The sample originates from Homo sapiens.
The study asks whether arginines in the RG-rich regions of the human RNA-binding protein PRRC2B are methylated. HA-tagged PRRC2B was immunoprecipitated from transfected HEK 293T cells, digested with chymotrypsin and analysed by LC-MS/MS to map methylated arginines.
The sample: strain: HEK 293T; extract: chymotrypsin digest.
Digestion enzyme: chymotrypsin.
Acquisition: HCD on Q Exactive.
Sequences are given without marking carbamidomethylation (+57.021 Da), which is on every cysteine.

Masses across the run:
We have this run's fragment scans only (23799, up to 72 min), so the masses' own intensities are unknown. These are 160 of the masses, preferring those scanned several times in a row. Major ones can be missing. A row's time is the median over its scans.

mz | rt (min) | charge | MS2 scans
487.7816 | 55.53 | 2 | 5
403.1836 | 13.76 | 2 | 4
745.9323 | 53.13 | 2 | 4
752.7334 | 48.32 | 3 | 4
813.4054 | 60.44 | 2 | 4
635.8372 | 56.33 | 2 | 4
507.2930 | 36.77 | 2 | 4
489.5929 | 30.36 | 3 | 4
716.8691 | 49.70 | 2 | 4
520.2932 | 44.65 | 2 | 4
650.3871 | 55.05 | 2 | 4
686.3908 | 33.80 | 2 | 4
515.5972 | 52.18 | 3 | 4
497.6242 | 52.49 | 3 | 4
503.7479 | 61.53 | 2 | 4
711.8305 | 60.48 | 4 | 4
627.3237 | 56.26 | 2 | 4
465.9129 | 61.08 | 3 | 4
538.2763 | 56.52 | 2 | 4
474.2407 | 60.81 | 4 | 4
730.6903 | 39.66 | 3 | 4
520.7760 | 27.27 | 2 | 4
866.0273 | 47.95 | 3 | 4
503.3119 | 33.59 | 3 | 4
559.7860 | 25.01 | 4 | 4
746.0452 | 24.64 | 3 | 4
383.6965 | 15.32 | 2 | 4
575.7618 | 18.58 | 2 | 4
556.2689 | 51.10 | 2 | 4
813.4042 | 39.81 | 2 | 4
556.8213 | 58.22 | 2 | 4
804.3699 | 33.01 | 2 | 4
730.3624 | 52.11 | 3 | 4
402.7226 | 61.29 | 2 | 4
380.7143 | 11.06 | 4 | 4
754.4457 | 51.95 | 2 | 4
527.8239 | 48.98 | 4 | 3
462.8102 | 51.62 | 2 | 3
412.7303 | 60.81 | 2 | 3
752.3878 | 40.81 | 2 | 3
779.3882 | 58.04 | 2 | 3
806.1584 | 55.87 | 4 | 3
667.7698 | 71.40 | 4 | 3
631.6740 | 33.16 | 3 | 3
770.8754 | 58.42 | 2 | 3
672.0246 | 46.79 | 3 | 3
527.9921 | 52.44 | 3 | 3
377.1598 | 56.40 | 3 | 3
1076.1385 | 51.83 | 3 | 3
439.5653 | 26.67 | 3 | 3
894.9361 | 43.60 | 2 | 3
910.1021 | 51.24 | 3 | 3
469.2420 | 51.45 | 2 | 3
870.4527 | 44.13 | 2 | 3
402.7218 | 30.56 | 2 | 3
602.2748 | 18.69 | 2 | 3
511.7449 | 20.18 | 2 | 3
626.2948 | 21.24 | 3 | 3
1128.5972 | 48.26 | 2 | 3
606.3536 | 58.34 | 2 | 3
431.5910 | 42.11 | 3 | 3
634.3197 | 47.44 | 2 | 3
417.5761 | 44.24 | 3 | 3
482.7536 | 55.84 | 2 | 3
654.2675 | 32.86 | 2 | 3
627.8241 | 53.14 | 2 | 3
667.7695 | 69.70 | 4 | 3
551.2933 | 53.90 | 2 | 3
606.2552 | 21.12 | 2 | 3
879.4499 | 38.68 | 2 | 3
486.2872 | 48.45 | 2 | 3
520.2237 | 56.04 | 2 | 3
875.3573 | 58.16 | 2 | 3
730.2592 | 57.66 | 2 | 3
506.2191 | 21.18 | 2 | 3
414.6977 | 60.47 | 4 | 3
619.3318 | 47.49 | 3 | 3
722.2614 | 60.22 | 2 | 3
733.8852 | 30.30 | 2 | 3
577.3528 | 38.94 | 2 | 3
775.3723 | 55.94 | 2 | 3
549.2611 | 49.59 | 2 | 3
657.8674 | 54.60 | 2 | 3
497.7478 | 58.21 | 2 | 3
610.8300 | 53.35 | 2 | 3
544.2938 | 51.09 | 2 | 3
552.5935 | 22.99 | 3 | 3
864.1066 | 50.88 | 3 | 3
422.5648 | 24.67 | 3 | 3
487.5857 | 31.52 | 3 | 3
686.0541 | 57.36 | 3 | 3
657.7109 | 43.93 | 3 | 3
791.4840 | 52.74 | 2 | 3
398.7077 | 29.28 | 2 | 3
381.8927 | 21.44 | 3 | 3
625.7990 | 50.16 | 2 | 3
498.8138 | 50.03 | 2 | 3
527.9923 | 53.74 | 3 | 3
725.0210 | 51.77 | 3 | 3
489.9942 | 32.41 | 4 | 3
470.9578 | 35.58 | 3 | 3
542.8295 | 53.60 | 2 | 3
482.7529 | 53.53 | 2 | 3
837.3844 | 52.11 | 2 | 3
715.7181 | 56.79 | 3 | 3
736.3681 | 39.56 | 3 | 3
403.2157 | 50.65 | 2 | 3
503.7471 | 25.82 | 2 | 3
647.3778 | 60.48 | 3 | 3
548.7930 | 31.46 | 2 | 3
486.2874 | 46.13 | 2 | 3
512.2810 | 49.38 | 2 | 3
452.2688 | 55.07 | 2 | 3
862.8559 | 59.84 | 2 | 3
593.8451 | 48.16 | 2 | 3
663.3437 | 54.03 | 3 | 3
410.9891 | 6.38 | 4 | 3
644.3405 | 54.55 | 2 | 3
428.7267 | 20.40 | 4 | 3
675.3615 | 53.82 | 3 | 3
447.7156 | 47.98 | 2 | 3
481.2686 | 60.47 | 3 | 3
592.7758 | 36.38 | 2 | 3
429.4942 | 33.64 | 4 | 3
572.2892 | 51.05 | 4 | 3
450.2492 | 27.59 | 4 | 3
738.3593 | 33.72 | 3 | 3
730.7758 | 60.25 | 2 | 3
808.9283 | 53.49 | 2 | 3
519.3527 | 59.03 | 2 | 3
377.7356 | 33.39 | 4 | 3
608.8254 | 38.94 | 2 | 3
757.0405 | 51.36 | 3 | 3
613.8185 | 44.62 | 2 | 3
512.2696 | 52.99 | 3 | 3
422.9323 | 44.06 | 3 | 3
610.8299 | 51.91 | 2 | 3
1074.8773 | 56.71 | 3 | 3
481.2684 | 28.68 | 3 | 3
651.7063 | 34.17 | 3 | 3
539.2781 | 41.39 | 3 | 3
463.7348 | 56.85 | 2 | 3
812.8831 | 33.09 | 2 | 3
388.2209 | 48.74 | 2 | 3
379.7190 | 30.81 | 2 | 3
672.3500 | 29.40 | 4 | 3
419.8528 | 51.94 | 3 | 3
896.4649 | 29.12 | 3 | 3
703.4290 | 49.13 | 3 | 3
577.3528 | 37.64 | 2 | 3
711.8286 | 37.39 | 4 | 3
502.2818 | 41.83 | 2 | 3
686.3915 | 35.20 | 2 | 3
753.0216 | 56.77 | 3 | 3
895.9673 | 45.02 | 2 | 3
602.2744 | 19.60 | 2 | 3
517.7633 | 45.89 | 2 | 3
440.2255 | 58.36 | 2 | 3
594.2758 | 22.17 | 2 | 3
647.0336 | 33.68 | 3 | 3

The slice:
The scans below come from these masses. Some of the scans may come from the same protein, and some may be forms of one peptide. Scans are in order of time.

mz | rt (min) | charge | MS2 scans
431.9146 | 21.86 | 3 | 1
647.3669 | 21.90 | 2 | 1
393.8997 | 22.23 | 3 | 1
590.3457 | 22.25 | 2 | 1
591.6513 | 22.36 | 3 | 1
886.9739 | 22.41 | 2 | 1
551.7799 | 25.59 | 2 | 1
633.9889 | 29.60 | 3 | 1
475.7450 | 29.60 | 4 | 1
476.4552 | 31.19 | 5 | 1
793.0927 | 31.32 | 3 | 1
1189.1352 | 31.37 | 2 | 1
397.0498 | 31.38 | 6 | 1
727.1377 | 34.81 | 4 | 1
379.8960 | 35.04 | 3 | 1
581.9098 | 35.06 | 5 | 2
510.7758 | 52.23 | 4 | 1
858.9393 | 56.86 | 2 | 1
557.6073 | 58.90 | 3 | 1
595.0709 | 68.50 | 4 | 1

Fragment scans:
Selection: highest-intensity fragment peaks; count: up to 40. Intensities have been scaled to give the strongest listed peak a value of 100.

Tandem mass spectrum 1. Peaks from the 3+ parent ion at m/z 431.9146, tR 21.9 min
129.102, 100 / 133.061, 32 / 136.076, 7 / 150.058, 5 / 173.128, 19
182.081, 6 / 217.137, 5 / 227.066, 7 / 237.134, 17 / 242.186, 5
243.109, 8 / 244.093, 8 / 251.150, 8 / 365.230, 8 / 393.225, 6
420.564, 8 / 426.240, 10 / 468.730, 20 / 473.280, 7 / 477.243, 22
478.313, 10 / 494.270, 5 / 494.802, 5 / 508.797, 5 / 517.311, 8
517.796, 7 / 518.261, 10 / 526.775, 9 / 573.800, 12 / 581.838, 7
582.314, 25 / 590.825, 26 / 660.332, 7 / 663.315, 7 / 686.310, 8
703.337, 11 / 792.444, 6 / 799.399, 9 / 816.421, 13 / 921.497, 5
Possible sequences:
1) IKVHLDKAQQN | 99%
From: Small ribosomal subunit protein eS7 (RPS7, P62081)
Peaks accounted for: y1 133.06, y6 703.34, y7 816.42, y8 2+ 477.24, y9 2+ 526.78, y10 2+ 590.83, b2 242.19, b4 478.31, b9 2+ 517.31, y2-H2O 243.11, y2-NH3 244.09, y6-NH3 686.31, y7-NH3 799.40, y8-NH3 2+ 468.73, y9-NH3 2+ 518.26, y10-NH3 2+ 582.31, b9-NH3 2+ 508.80, parent-NH3 3+ 426.24, int(VH) 237.13, int(HL) 251.15, int(KVH) 365.23, int(HLDK) 494.27

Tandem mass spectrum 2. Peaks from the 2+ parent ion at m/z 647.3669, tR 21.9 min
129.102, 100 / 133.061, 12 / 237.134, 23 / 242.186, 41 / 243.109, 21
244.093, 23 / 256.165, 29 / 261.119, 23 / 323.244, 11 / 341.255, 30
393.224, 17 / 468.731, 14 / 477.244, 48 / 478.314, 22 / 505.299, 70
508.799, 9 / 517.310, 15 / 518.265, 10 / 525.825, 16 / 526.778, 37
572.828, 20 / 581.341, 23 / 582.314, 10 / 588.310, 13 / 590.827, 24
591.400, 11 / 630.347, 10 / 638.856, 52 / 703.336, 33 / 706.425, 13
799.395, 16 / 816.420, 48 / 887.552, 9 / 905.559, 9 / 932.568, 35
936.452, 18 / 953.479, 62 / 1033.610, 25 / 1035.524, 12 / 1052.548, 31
The same neutral mass as scan 1, in a different charge state and at about the same time. Shared peaks include scan 1's b4, b9 2+, y1, y6, y7, y8 2+, y9 2+ and y10 2+.
Possible sequences:
1) IKVHLDKAQQN | 99%
From: Small ribosomal subunit protein eS7 (RPS7, P62081)
Peaks accounted for: y1 133.06, y2 261.12, y5 588.31, y6 703.34, y7 816.42, y8 953.48, y8 2+ 477.24, y9 1052.55, y9 2+ 526.78, y10 2+ 590.83, b2 242.19, b3 341.26, b4 478.31, b5 591.40, b6 706.43, b8 905.56, b9 1033.61, b9 2+ 517.31, b10 2+ 581.34, y2-H2O 243.11, y2-NH3 244.09, y7-NH3 799.40, y8-NH3 936.45, y8-NH3 2+ 468.73, y9-NH3 1035.52, y9-NH3 2+ 518.27, y10-NH3 2+ 582.31, b3-H2O 323.24, b8-H2O 887.55, b9-NH3 2+ 508.80, b10-NH3 2+ 572.83, parent-NH3 2+ 638.86, int(VH) 237.13

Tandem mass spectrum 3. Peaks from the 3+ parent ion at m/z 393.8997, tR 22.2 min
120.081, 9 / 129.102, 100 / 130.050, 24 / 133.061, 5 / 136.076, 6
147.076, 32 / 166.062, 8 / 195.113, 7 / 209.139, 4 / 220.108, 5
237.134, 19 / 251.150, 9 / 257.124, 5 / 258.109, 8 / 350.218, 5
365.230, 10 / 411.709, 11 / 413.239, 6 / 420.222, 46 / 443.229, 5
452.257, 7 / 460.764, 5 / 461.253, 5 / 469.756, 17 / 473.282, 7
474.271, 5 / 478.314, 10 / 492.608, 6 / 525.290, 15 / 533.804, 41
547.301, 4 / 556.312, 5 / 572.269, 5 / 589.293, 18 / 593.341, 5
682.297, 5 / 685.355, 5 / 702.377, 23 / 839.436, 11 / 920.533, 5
Relative to scan 2, the neutral mass is about 114.04 Da lighter. Recurring here: that scan's b4. Moved by the same mass: that scan's y2 to 147.08 (y1 here), y5 to 474.27 (y4 here), y6 to 589.29 (y5 here), y7 to 702.38 (y6 here), y8 to 839.44 (y7 here).
Possible sequences:
1) IKVHLDKAQQ | 99%
From: Small ribosomal subunit protein eS7 (RPS7, P62081)
Peaks accounted for: y1 147.08, y4 474.27, y5 589.29, y6 702.38, y7 839.44, y7 2+ 420.22, y8 2+ 469.76, y9 2+ 533.80, b4 478.31, y1-NH3 130.05, y2-H2O 257.12, y2-NH3 258.11, y5-NH3 572.27, y6-NH3 685.36, y7-NH3 2+ 411.71, y9-NH3 2+ 525.29, int(VH-CO) 209.14, int(VH) 237.13, int(HL) 251.15, int(VHL) 350.22, int(KVH) 365.23

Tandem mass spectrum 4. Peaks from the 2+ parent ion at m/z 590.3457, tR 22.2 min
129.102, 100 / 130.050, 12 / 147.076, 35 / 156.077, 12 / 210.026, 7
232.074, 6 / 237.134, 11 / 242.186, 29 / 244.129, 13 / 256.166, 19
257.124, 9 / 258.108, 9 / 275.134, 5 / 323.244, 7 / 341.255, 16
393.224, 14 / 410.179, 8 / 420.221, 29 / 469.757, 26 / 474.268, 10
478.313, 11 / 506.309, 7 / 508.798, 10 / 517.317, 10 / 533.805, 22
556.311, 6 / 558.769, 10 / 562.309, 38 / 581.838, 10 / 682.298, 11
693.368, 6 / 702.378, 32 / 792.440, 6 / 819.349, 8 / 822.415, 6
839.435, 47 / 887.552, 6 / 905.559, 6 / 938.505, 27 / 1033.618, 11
Same neutral mass as scan 3, in a different charge state and at about the same time. Shared peaks include scan 3's b4, y1, y4, y6, y7, y7 2+, y8 2+ and y9 2+.
Possible sequences:
1) IKVHLDKAQQ | 99%
From: Small ribosomal subunit protein eS7 (RPS7, P62081)
Peaks accounted for: y1 147.08, y2 275.13, y4 474.27, y6 702.38, y7 839.44, y7 2+ 420.22, y8 938.51, y8 2+ 469.76, y9 2+ 533.81, b2 242.19, b3 341.26, b4 478.31, b8 905.56, b9 1033.62, b9 2+ 517.32, y1-NH3 130.05, y2-H2O 257.12, y2-NH3 258.11, y7-NH3 822.42, b3-H2O 323.24, b8-H2O 887.55, b9-NH3 2+ 508.80, parent-NH3 2+ 581.84, int(VH) 237.13, int(DK) 244.13

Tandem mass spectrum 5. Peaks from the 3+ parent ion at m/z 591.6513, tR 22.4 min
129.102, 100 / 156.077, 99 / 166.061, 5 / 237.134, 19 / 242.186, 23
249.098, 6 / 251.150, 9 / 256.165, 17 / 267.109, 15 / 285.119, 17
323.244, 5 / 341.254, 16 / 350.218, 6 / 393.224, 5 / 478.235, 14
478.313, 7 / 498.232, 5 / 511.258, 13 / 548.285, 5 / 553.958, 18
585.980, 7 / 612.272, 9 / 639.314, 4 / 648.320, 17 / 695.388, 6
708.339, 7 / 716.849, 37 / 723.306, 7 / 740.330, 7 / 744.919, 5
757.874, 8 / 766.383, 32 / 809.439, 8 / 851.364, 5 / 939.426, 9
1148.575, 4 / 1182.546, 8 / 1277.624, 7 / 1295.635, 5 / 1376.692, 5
Relative to scan 1, this peptide measures about 479.21 Da heavier. The peaks in common include that scan's b2 and b4. Moved by the same mass, divided by the ion's charge: scan 1's y1 to 612.27 (y5 here), y6 to 1182.55 (y10 here), y7 to 1295.64 (y11 here), y8 2+ to 716.85 (y12 2+ here), y9 2+ to 766.38 (y13 2+ here).
Possible sequences:
1) IKVHLDKAQQNNVEH | 99%
From: Small ribosomal subunit protein eS7 (RPS7, P62081)
Peaks accounted for: y1 156.08, y2 285.12, y4 498.23, y5 612.27, y6 740.33, y8 939.43, y10 1182.55, y11 1295.64, y11 2+ 648.32, y12 2+ 716.85, y12 3+ 478.24, y13 2+ 766.38, y13 3+ 511.26, y14 3+ 553.96, b2 242.19, b3 341.25, b4 478.31, b12 2+ 695.39, b13 2+ 744.92, b14 2+ 809.44, y2-H2O 267.11, y6-NH3 723.31, y7-NH3 851.36, y11-H2O 1277.62, y11-H2O 2+ 639.31, y12-NH3 2+ 708.34, y13-NH3 2+ 757.87, b3-H2O 323.24, parent-NH3 3+ 585.98, int(VH) 237.13, int(HL) 251.15, int(VHL) 350.22

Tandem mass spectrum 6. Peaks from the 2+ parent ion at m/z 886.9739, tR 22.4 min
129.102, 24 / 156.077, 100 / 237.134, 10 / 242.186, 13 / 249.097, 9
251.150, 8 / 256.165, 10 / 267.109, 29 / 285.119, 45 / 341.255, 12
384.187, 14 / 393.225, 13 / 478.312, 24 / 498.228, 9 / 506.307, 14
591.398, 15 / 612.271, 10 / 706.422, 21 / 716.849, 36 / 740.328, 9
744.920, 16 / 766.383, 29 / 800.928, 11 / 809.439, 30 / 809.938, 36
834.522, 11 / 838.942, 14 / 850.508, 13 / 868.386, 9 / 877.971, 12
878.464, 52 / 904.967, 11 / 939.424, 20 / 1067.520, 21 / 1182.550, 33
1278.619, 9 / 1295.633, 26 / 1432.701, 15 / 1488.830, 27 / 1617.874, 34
The same neutral mass as scan 5, at another charge and at about the same time. The peaks in common include scan 5's y4, y5, y6, y8, y10, y11, y12 2+ and y13 2+.
Possible sequences:
1) IKVHLDKAQQNNVEH | 99%
From: Small ribosomal subunit protein eS7 (RPS7, P62081)
Peaks accounted for: y1 156.08, y2 285.12, y3 384.19, y4 498.23, y5 612.27, y6 740.33, y7 868.39, y8 939.42, y9 1067.52, y10 1182.55, y11 1295.63, y12 1432.70, y12 2+ 716.85, y13 2+ 766.38, b2 242.19, b3 341.26, b4 478.31, b5 591.40, b6 706.42, b7 834.52, b13 1488.83, b13 2+ 744.92, b14 1617.87, b14 2+ 809.44, y2-H2O 267.11, y11-NH3 1278.62, b14-NH3 2+ 800.93, parent-H2O 2+ 877.97, parent-NH3 2+ 878.46, int(VH) 237.13, int(HL) 251.15, b14 2+ iso1 809.94

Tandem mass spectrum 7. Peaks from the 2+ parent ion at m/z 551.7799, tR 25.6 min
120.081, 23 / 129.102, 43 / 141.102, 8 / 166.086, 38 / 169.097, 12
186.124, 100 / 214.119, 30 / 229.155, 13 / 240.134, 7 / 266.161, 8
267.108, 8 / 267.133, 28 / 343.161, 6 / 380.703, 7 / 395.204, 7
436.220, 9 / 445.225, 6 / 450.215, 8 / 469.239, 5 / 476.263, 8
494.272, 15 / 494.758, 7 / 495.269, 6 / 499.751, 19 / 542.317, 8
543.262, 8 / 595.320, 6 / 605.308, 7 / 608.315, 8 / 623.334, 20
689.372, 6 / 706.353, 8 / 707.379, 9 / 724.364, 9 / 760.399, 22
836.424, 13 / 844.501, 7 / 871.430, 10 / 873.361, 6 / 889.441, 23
Possible sequences:
1) NVEHKVETF | 99%
From: Small ribosomal subunit protein eS7 (RPS7, P62081)
Peaks accounted for: y1 166.09, y2 267.13, y5 623.33, y6 760.40, y6 2+ 380.70, y7 889.44, y7 2+ 445.23, y8 2+ 494.76, b2 214.12, b3 343.16, b5 608.32, b6 707.38, b7 836.42, b8 2+ 469.24, y7-H2O 871.43, y7-H2O 2+ 436.22, b6-H2O 689.37, a2 186.12, parent-NH3 2+ 543.26, int(HK) 266.16, int(EH) 267.11, int(EHK) 395.20, int(VEHK) 494.27, Imm-F 120.08

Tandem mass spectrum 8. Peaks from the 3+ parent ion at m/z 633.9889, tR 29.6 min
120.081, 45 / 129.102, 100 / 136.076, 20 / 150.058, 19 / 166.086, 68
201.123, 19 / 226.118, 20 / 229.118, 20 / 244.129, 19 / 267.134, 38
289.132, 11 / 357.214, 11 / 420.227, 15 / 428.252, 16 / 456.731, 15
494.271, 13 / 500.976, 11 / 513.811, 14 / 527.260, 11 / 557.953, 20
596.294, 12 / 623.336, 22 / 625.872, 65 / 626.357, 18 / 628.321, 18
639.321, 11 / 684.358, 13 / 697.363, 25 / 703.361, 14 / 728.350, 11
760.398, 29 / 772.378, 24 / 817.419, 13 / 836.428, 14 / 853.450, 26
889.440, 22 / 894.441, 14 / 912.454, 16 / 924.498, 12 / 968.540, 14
Against scan 7, the neutral mass is about 797.40 Da heavier. Recurring here: that scan's y1, y2, y5, y6 and y7.
Possible sequences:
1) LDKAQQNNVEHKVETF | 99%
From: Small ribosomal subunit protein eS7 (RPS7, P62081)
Peaks accounted for: y1 166.09, y2 267.13, y5 623.34, y6 760.40, y7 889.44, y13 2+ 772.38, y14 2+ 836.43, y14 3+ 557.95, y15 3+ 596.29, b2 229.12, b3 357.21, b4 428.25, b8 912.45, b8 2+ 456.73, b11 2+ 639.32, b12 2+ 703.36, b14 2+ 817.42, y12-NH3 2+ 728.35, b8-H2O 894.44, a2 201.12, parent-NH3 3+ 628.32, int(DK) 244.13, int(VEHK) 494.27, Imm-F 120.08

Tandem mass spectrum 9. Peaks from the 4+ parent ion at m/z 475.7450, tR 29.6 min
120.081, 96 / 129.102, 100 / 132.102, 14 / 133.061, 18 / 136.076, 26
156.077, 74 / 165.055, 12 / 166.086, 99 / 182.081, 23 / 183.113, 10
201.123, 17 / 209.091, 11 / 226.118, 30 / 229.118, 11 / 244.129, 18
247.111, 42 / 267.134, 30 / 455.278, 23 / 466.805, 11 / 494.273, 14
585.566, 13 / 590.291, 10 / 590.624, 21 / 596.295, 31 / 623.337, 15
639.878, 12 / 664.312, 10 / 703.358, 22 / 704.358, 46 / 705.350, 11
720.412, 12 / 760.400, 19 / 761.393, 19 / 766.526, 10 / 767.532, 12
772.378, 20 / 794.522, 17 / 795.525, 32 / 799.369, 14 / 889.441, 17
The same neutral mass as scan 8, in a different charge state and at about the same time. The peaks in common include scan 8's b12 2+, y1, y2, y5, y6, y7, y13 2+ and y15 3+.
Possible sequences:
1) LDKAQQNNVEHKVETF | 99%
From: Small ribosomal subunit protein eS7 (RPS7, P62081)
Peaks accounted for: y1 166.09, y2 267.13, y5 623.34, y6 760.40, y7 889.44, y13 2+ 772.38, y15 3+ 596.30, b2 229.12, b12 2+ 703.36, y11-NH3 2+ 664.31, a2 201.12, int(VEHK) 494.27, Imm-F 120.08

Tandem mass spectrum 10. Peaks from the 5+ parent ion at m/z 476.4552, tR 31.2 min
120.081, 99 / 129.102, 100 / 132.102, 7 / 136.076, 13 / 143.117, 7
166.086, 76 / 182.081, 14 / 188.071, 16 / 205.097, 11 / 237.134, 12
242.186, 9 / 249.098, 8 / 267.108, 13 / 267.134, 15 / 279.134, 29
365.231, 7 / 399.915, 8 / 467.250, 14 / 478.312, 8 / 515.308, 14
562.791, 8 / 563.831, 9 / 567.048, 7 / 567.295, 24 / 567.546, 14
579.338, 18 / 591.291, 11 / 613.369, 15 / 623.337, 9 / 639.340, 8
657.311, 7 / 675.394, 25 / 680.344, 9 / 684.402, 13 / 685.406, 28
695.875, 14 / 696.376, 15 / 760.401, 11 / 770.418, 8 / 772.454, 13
Against scan 9, this peptide measures about 478.29 Da heavier. Shared peaks include scan 9's y1, y2, y5 and y6.
Possible sequences:
1) IKVHLDKAQQNN(+0.98)VEHKVETF | 50%
2) IKVHLDKAQQN(+0.98)NVEHKVETF | 35%
The peaks do not settle the modification site.
From: Small ribosomal subunit protein eS7 (RPS7, P62081)
Peaks accounted for, assuming the first: y1 166.09, y2 267.13, y5 623.34, y6 760.40, b2 242.19, b4 478.31, b12 2+ 695.88, int(KVH) 365.23, Imm-F 120.08, b12 2+ iso1 696.38

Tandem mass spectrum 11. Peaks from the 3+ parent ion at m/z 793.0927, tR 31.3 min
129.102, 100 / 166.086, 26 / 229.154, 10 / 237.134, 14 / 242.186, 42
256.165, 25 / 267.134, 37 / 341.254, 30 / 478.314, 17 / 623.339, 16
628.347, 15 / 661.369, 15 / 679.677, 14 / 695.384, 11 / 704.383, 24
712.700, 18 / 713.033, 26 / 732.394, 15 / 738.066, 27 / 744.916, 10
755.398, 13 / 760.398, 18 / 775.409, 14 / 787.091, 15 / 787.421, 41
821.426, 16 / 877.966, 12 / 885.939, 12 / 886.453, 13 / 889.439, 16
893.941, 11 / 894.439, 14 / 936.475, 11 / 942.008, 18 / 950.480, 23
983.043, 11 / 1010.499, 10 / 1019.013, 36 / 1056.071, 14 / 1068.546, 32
Against scan 9, the neutral mass is about 477.31 Da heavier. Recurring here: scan 9's y1, y2, y5, y6 and y7. Moved by the same mass, divided by the ion's charge: that scan's b12 2+ to 942.01 (b16 2+ here), y15 3+ to 755.40 (y19 3+ here).
Possible sequences:
1) IKVHLDKAQQNNVEHKVETF | 99%
From: Small ribosomal subunit protein eS7 (RPS7, P62081)
Peaks accounted for: y1 166.09, y2 267.13, y5 623.34, y6 760.40, y7 889.44, y15 2+ 893.94, y16 2+ 950.48, y17 2+ 1019.01, y17 3+ 679.68, y18 2+ 1068.55, y18 3+ 712.70, y19 3+ 755.40, b2 242.19, b3 341.25, b4 478.31, b12 2+ 695.38, b13 2+ 744.92, b15 2+ 877.97, b16 2+ 942.01, b18 2+ 1056.07, y17-NH3 2+ 1010.50, b17-NH3 2+ 983.04, parent-H2O 3+ 787.09, parent-NH3 3+ 787.42, int(VH) 237.13, y18 3+ iso1 713.03, y15 2+ iso1 894.44

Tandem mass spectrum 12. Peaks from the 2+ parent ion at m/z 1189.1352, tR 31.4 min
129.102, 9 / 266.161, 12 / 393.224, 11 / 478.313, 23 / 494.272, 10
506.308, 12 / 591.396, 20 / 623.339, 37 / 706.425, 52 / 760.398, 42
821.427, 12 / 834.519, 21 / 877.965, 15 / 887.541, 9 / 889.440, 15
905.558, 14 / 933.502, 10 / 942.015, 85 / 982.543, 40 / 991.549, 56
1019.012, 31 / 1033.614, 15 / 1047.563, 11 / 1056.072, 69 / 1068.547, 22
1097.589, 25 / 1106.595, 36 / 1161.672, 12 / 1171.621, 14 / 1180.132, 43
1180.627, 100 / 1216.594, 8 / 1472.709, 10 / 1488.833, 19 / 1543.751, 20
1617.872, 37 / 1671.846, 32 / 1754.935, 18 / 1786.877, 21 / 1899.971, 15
Same neutral mass as scan 11, in a different charge state and at about the same time. Recurring here: scan 11's b15 2+, b16 2+, b18 2+, y5, y6, y7, y17 2+ and y18 2+.
Possible sequences:
1) IKVHLDKAQQNNVEHKVETF | 99%
From: Small ribosomal subunit protein eS7 (RPS7, P62081)
Peaks accounted for: y5 623.34, y6 760.40, y7 889.44, y10 1216.59, y12 1472.71, y13 1543.75, y14 1671.85, y15 1786.88, y16 1899.97, y17 2+ 1019.01, y18 2+ 1068.55, b4 478.31, b5 591.40, b6 706.43, b7 834.52, b8 905.56, b9 1033.61, b10 1161.67, b13 1488.83, b14 1617.87, b15 1754.94, b15 2+ 877.97, b16 2+ 942.02, b17 2+ 991.55, b18 2+ 1056.07, b19 2+ 1106.60, b8-H2O 887.54, b16-NH3 2+ 933.50, b17-H2O 2+ 982.54, b18-NH3 2+ 1047.56, b19-H2O 2+ 1097.59, parent-H2O 2+ 1180.13, parent-NH3 2+ 1180.63, int(HK) 266.16, int(HLDK) 494.27

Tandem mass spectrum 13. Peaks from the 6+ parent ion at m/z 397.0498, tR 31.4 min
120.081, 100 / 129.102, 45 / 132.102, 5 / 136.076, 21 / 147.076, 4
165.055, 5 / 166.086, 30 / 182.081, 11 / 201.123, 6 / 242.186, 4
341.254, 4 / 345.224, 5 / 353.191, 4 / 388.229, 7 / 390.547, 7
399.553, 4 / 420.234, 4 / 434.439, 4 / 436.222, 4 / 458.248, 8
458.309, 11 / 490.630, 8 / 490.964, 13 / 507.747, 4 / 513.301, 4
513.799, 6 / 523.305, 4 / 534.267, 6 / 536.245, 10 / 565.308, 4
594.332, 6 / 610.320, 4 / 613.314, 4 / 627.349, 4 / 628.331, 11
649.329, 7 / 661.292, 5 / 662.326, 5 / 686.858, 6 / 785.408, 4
Same neutral mass as scan 11, at another charge and at about the same time. The peaks in common include scan 11's b2, b3 and y1.
Possible sequences:
1) IKVHLDKAQQNNVEHKVETF | 60%
From: Small ribosomal subunit protein eS7 (RPS7, P62081), if the peptide is right
Peaks accounted for: y1 166.09, b2 242.19, b3 341.25, y7-H2O 2+ 436.22, b12-NH3 2+ 686.86, Imm-F 120.08

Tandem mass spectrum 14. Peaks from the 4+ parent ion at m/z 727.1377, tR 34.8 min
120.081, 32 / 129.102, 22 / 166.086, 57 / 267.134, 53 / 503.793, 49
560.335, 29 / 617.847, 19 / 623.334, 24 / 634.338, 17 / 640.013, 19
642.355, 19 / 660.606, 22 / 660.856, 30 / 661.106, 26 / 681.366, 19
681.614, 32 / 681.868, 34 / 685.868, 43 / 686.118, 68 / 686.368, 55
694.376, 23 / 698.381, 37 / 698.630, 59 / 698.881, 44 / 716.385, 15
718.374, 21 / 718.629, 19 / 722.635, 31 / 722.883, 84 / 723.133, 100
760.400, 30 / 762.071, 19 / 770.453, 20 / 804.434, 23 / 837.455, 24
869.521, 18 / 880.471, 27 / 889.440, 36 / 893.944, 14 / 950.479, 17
Compared with scan 11, the neutral mass is about 528.27 Da heavier. Shared peaks include scan 11's y1, y2, y5, y6, y7, y15 2+ and y16 2+. Moved by the same mass: that scan's b2 to 770.45 (b7 here), b3 to 869.52 (b8 here).
Possible sequences:
1) DGSRLIKVHLDKAQQNNVEHKVETF | 99%
From: Small ribosomal subunit protein eS7 (RPS7, P62081)
Peaks accounted for: y1 166.09, y2 267.13, y5 623.33, y6 760.40, y7 889.44, y15 2+ 893.94, y16 2+ 950.48, y24 4+ 698.38, b6 642.36, b7 770.45, b8 869.52, b9 2+ 503.79, b10 2+ 560.34, b11 2+ 617.85, b17 3+ 640.01, b21 3+ 804.43, b22 3+ 837.46, b23 3+ 880.47, parent-H2O 4+ 722.64, parent-NH3 4+ 722.88, Imm-F 120.08, y24 4+ iso1 698.63, y24 4+ iso2 698.88, parent-NH3 4+ iso1 723.13

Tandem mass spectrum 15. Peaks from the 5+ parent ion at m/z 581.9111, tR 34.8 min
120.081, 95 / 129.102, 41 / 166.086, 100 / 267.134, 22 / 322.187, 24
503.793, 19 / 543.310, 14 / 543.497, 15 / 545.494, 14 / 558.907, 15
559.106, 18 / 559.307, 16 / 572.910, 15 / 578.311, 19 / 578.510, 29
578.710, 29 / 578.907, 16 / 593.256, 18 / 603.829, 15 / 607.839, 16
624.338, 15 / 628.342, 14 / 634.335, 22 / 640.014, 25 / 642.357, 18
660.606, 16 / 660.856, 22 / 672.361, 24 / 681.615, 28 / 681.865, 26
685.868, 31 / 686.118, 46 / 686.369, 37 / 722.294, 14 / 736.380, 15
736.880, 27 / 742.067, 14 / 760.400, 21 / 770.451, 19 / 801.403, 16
The same neutral mass as scan 14, at another charge and at about the same time. Recurring here: that scan's b6, b7, b9 2+, b17 3+, y1, y2 and y6.
Possible sequences:
1) DGSRLIKVHLDKAQQNNVEHKVETF | 90%
From: Small ribosomal subunit protein eS7 (RPS7, P62081)
Peaks accounted for: y1 166.09, y2 267.13, y6 760.40, y24 5+ 558.91, b6 642.36, b7 770.45, b9 2+ 503.79, b17 3+ 640.01, parent-H2O 5+ 578.31, parent-NH3 5+ 578.51, Imm-F 120.08, y24 5+ iso1 559.11, y24 5+ iso2 559.31, parent-NH3 5+ iso1 578.71, parent-NH3 5+ iso2 578.91

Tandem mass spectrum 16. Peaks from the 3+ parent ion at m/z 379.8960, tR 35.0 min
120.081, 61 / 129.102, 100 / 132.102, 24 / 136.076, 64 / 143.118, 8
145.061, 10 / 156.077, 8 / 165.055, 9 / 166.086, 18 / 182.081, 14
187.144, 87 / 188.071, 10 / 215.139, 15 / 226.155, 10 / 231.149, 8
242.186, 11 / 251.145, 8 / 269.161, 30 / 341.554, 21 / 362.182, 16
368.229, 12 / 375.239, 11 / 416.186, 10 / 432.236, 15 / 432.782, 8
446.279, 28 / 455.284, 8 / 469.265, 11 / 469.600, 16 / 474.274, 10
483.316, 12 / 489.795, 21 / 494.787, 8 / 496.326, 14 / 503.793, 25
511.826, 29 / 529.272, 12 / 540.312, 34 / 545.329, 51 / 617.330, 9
Possible sequences:
1) DGSRLIKVHL | 99%
From: Small ribosomal subunit protein eS7 (RPS7, P62081)
Peaks accounted for: y1 132.10, y2 269.16, y3 368.23, y4 496.33, y8 2+ 483.32, y9 2+ 511.83, y9 3+ 341.55, b4 416.19, b5 529.27, b9 2+ 503.79, b9-H2O 2+ 494.79, a2 145.06

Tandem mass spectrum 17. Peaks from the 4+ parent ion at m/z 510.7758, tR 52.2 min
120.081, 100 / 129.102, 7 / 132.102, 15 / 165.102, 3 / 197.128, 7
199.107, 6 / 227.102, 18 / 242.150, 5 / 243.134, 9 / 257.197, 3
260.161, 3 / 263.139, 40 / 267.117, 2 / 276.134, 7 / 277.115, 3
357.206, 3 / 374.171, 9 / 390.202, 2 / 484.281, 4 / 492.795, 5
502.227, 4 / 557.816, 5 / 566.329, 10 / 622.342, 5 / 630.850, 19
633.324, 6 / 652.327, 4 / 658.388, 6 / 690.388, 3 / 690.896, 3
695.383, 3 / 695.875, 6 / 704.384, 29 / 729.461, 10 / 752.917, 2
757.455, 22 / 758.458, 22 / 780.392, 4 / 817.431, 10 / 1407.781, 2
Possible sequences:
1) KKLTGKDVNFEFPEFQL | 99%
From: Small ribosomal subunit protein eS7 (RPS7, P62081)
Peaks accounted for: y1 132.10, y2 260.16, y5 633.32, y6 780.39, b2 257.20, b2 2+ 129.10, b9 2+ 492.80, b10 2+ 566.33, b11 2+ 630.85, b12 2+ 704.38, b13 2+ 752.92, b14 2+ 817.43, y2-H2O 242.15, y2-NH3 243.13, y3-NH3 390.20, b9-NH3 2+ 484.28, b10-NH3 2+ 557.82, b11-NH3 2+ 622.34, b12-H2O 2+ 695.38, b12-NH3 2+ 695.88, int(PE-CO) 199.11, int(PE) 227.10, int(FQ) 276.13, int(EFP) 374.17, int(PEFQ) 502.23, Imm-F 120.08

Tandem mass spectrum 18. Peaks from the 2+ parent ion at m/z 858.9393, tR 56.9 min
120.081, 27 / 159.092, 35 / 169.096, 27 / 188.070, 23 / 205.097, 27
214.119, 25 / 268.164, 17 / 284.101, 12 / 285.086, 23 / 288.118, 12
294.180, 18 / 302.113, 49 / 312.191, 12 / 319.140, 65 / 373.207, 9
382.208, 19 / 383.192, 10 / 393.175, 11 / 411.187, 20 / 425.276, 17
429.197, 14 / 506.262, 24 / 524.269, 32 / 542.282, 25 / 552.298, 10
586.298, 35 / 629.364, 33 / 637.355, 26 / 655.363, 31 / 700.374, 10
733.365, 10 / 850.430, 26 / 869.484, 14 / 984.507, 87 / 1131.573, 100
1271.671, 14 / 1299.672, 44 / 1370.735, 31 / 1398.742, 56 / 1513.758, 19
Possible sequences:
1) ATDIAARGLDFPAVNW | 90%
From: Probable ATP-dependent RNA helicase DDX10 (DDX10, Q13206)
Peaks accounted for: y1 205.10, y2 319.14, y5 586.30, y6 733.37, b3 288.12, b9 869.48, b10 984.51, b11 1131.57, b13 1299.67, b14 1398.74, y2-NH3 302.11, b4-H2O 383.19, a13 1271.67, a14 1370.74, parent-NH3 2+ 850.43, int(PA) 169.10, int(VN) 214.12, int(PAV) 268.16, int(PAVN) 382.21, Imm-F 120.08, Imm-W 159.09

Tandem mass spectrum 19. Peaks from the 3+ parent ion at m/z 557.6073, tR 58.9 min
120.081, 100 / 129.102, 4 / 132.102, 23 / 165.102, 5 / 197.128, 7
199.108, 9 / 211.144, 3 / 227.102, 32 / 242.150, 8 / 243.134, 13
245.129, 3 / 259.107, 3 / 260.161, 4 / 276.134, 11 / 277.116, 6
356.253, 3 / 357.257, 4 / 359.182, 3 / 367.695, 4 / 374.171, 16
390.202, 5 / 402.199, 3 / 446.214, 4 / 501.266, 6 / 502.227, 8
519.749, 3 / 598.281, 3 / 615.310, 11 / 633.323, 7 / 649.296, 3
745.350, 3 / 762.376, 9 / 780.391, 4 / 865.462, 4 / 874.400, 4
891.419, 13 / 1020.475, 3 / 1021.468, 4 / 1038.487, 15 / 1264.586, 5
Against scan 17, this peptide measures about 369.27 Da lighter. Shared peaks include that scan's y1, y2, y5 and y6. Moved by the same mass, divided by the ion's charge: that scan's b11 2+ to 446.21 (b8 2+ here), b12 2+ to 519.75 (b9 2+ here).
Possible sequences:
1) TGKDVNFEFPEFQL | 99%
From: Small ribosomal subunit protein eS7 (RPS7, P62081)
Peaks accounted for: y1 132.10, y2 260.16, y5 633.32, y6 780.39, b4 402.20, b5 501.27, b6 615.31, b7 762.38, b8 891.42, b8 2+ 446.21, b9 1038.49, b9 2+ 519.75, b11 1264.59, y2-H2O 242.15, y2-NH3 243.13, y3-NH3 390.20, b6-NH3 598.28, b7-NH3 745.35, b8-NH3 874.40, b9-H2O 1020.48, b9-NH3 1021.47, int(PE-CO) 199.11, int(PE) 227.10, int(FP) 245.13, int(FE-H2O) 259.11, int(FQ) 276.13, int(FE) 277.12, int(EFP) 374.17, int(PEFQ) 502.23, Imm-F 120.08

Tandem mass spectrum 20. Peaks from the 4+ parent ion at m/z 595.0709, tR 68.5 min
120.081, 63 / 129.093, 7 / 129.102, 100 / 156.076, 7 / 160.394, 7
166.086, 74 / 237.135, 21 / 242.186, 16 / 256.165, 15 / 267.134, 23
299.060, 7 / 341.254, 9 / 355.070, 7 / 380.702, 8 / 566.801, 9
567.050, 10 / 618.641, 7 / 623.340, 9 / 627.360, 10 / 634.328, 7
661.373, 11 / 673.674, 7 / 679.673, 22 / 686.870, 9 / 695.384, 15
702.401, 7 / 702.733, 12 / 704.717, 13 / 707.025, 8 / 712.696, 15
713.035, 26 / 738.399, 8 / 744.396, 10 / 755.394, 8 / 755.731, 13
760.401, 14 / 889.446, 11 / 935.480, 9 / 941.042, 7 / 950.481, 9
Same neutral mass as scan 12, in a different charge state, but 37 min later. Recurring here: that scan's y5, y6 and y7.
Possible sequences:
1) IKVHLDKAQQNNVEHKVETF | 99%
From: Small ribosomal subunit protein eS7 (RPS7, P62081)
Peaks accounted for: y1 166.09, y2 267.13, y5 623.34, y6 760.40, y6 2+ 380.70, y7 889.45, y16 2+ 950.48, y17 3+ 679.67, y18 3+ 712.70, y19 3+ 755.39, y19 4+ 566.80, b2 242.19, b3 341.25, b12 2+ 695.38, b17 3+ 661.37, b12-NH3 2+ 686.87, int(VH) 237.14, Imm-F 120.08, y19 4+ iso1 567.05, y18 3+ iso1 713.04, y19 3+ iso1 755.73

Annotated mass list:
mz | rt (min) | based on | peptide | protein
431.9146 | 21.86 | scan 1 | IKVHLDKAQQN | RPS7
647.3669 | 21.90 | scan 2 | IKVHLDKAQQN | RPS7
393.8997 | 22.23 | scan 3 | IKVHLDKAQQ | RPS7
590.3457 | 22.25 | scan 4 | IKVHLDKAQQ | RPS7
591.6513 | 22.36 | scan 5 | IKVHLDKAQQNNVEH | RPS7
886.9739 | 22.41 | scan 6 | IKVHLDKAQQNNVEH | RPS7
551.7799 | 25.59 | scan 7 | NVEHKVETF | RPS7
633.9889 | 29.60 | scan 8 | LDKAQQNNVEHKVETF | RPS7
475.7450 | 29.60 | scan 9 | LDKAQQNNVEHKVETF | RPS7
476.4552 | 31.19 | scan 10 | IKVHLDKAQQNN(+0.98)VEHKVETF (site uncertain) | RPS7
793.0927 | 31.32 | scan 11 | IKVHLDKAQQNNVEHKVETF | RPS7
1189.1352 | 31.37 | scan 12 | IKVHLDKAQQNNVEHKVETF | RPS7
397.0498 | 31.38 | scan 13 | IKVHLDKAQQNNVEHKVETF (uncertain) | RPS7, if the peptide is right
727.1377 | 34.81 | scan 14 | DGSRLIKVHLDKAQQNNVEHKVETF | RPS7
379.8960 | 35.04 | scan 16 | DGSRLIKVHL | RPS7
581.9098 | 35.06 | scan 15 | DGSRLIKVHLDKAQQNNVEHKVETF | RPS7
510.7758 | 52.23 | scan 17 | KKLTGKDVNFEFPEFQL | RPS7
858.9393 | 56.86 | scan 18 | ATDIAARGLDFPAVNW | DDX10
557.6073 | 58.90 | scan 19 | TGKDVNFEFPEFQL | RPS7
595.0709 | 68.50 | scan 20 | IKVHLDKAQQNNVEHKVETF | RPS7

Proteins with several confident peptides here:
- Scans 1, 2, 3, 4, 5, 6, 7, 8, 9, 10, 11, 12, 14, 15, 16, 17, 19 and 20: 10 peptides of Small ribosomal subunit protein eS7 (RPS7, P62081). These scans cover residues 149-173 and 178-194 of its 194 residues. Scan 13 may belong here too.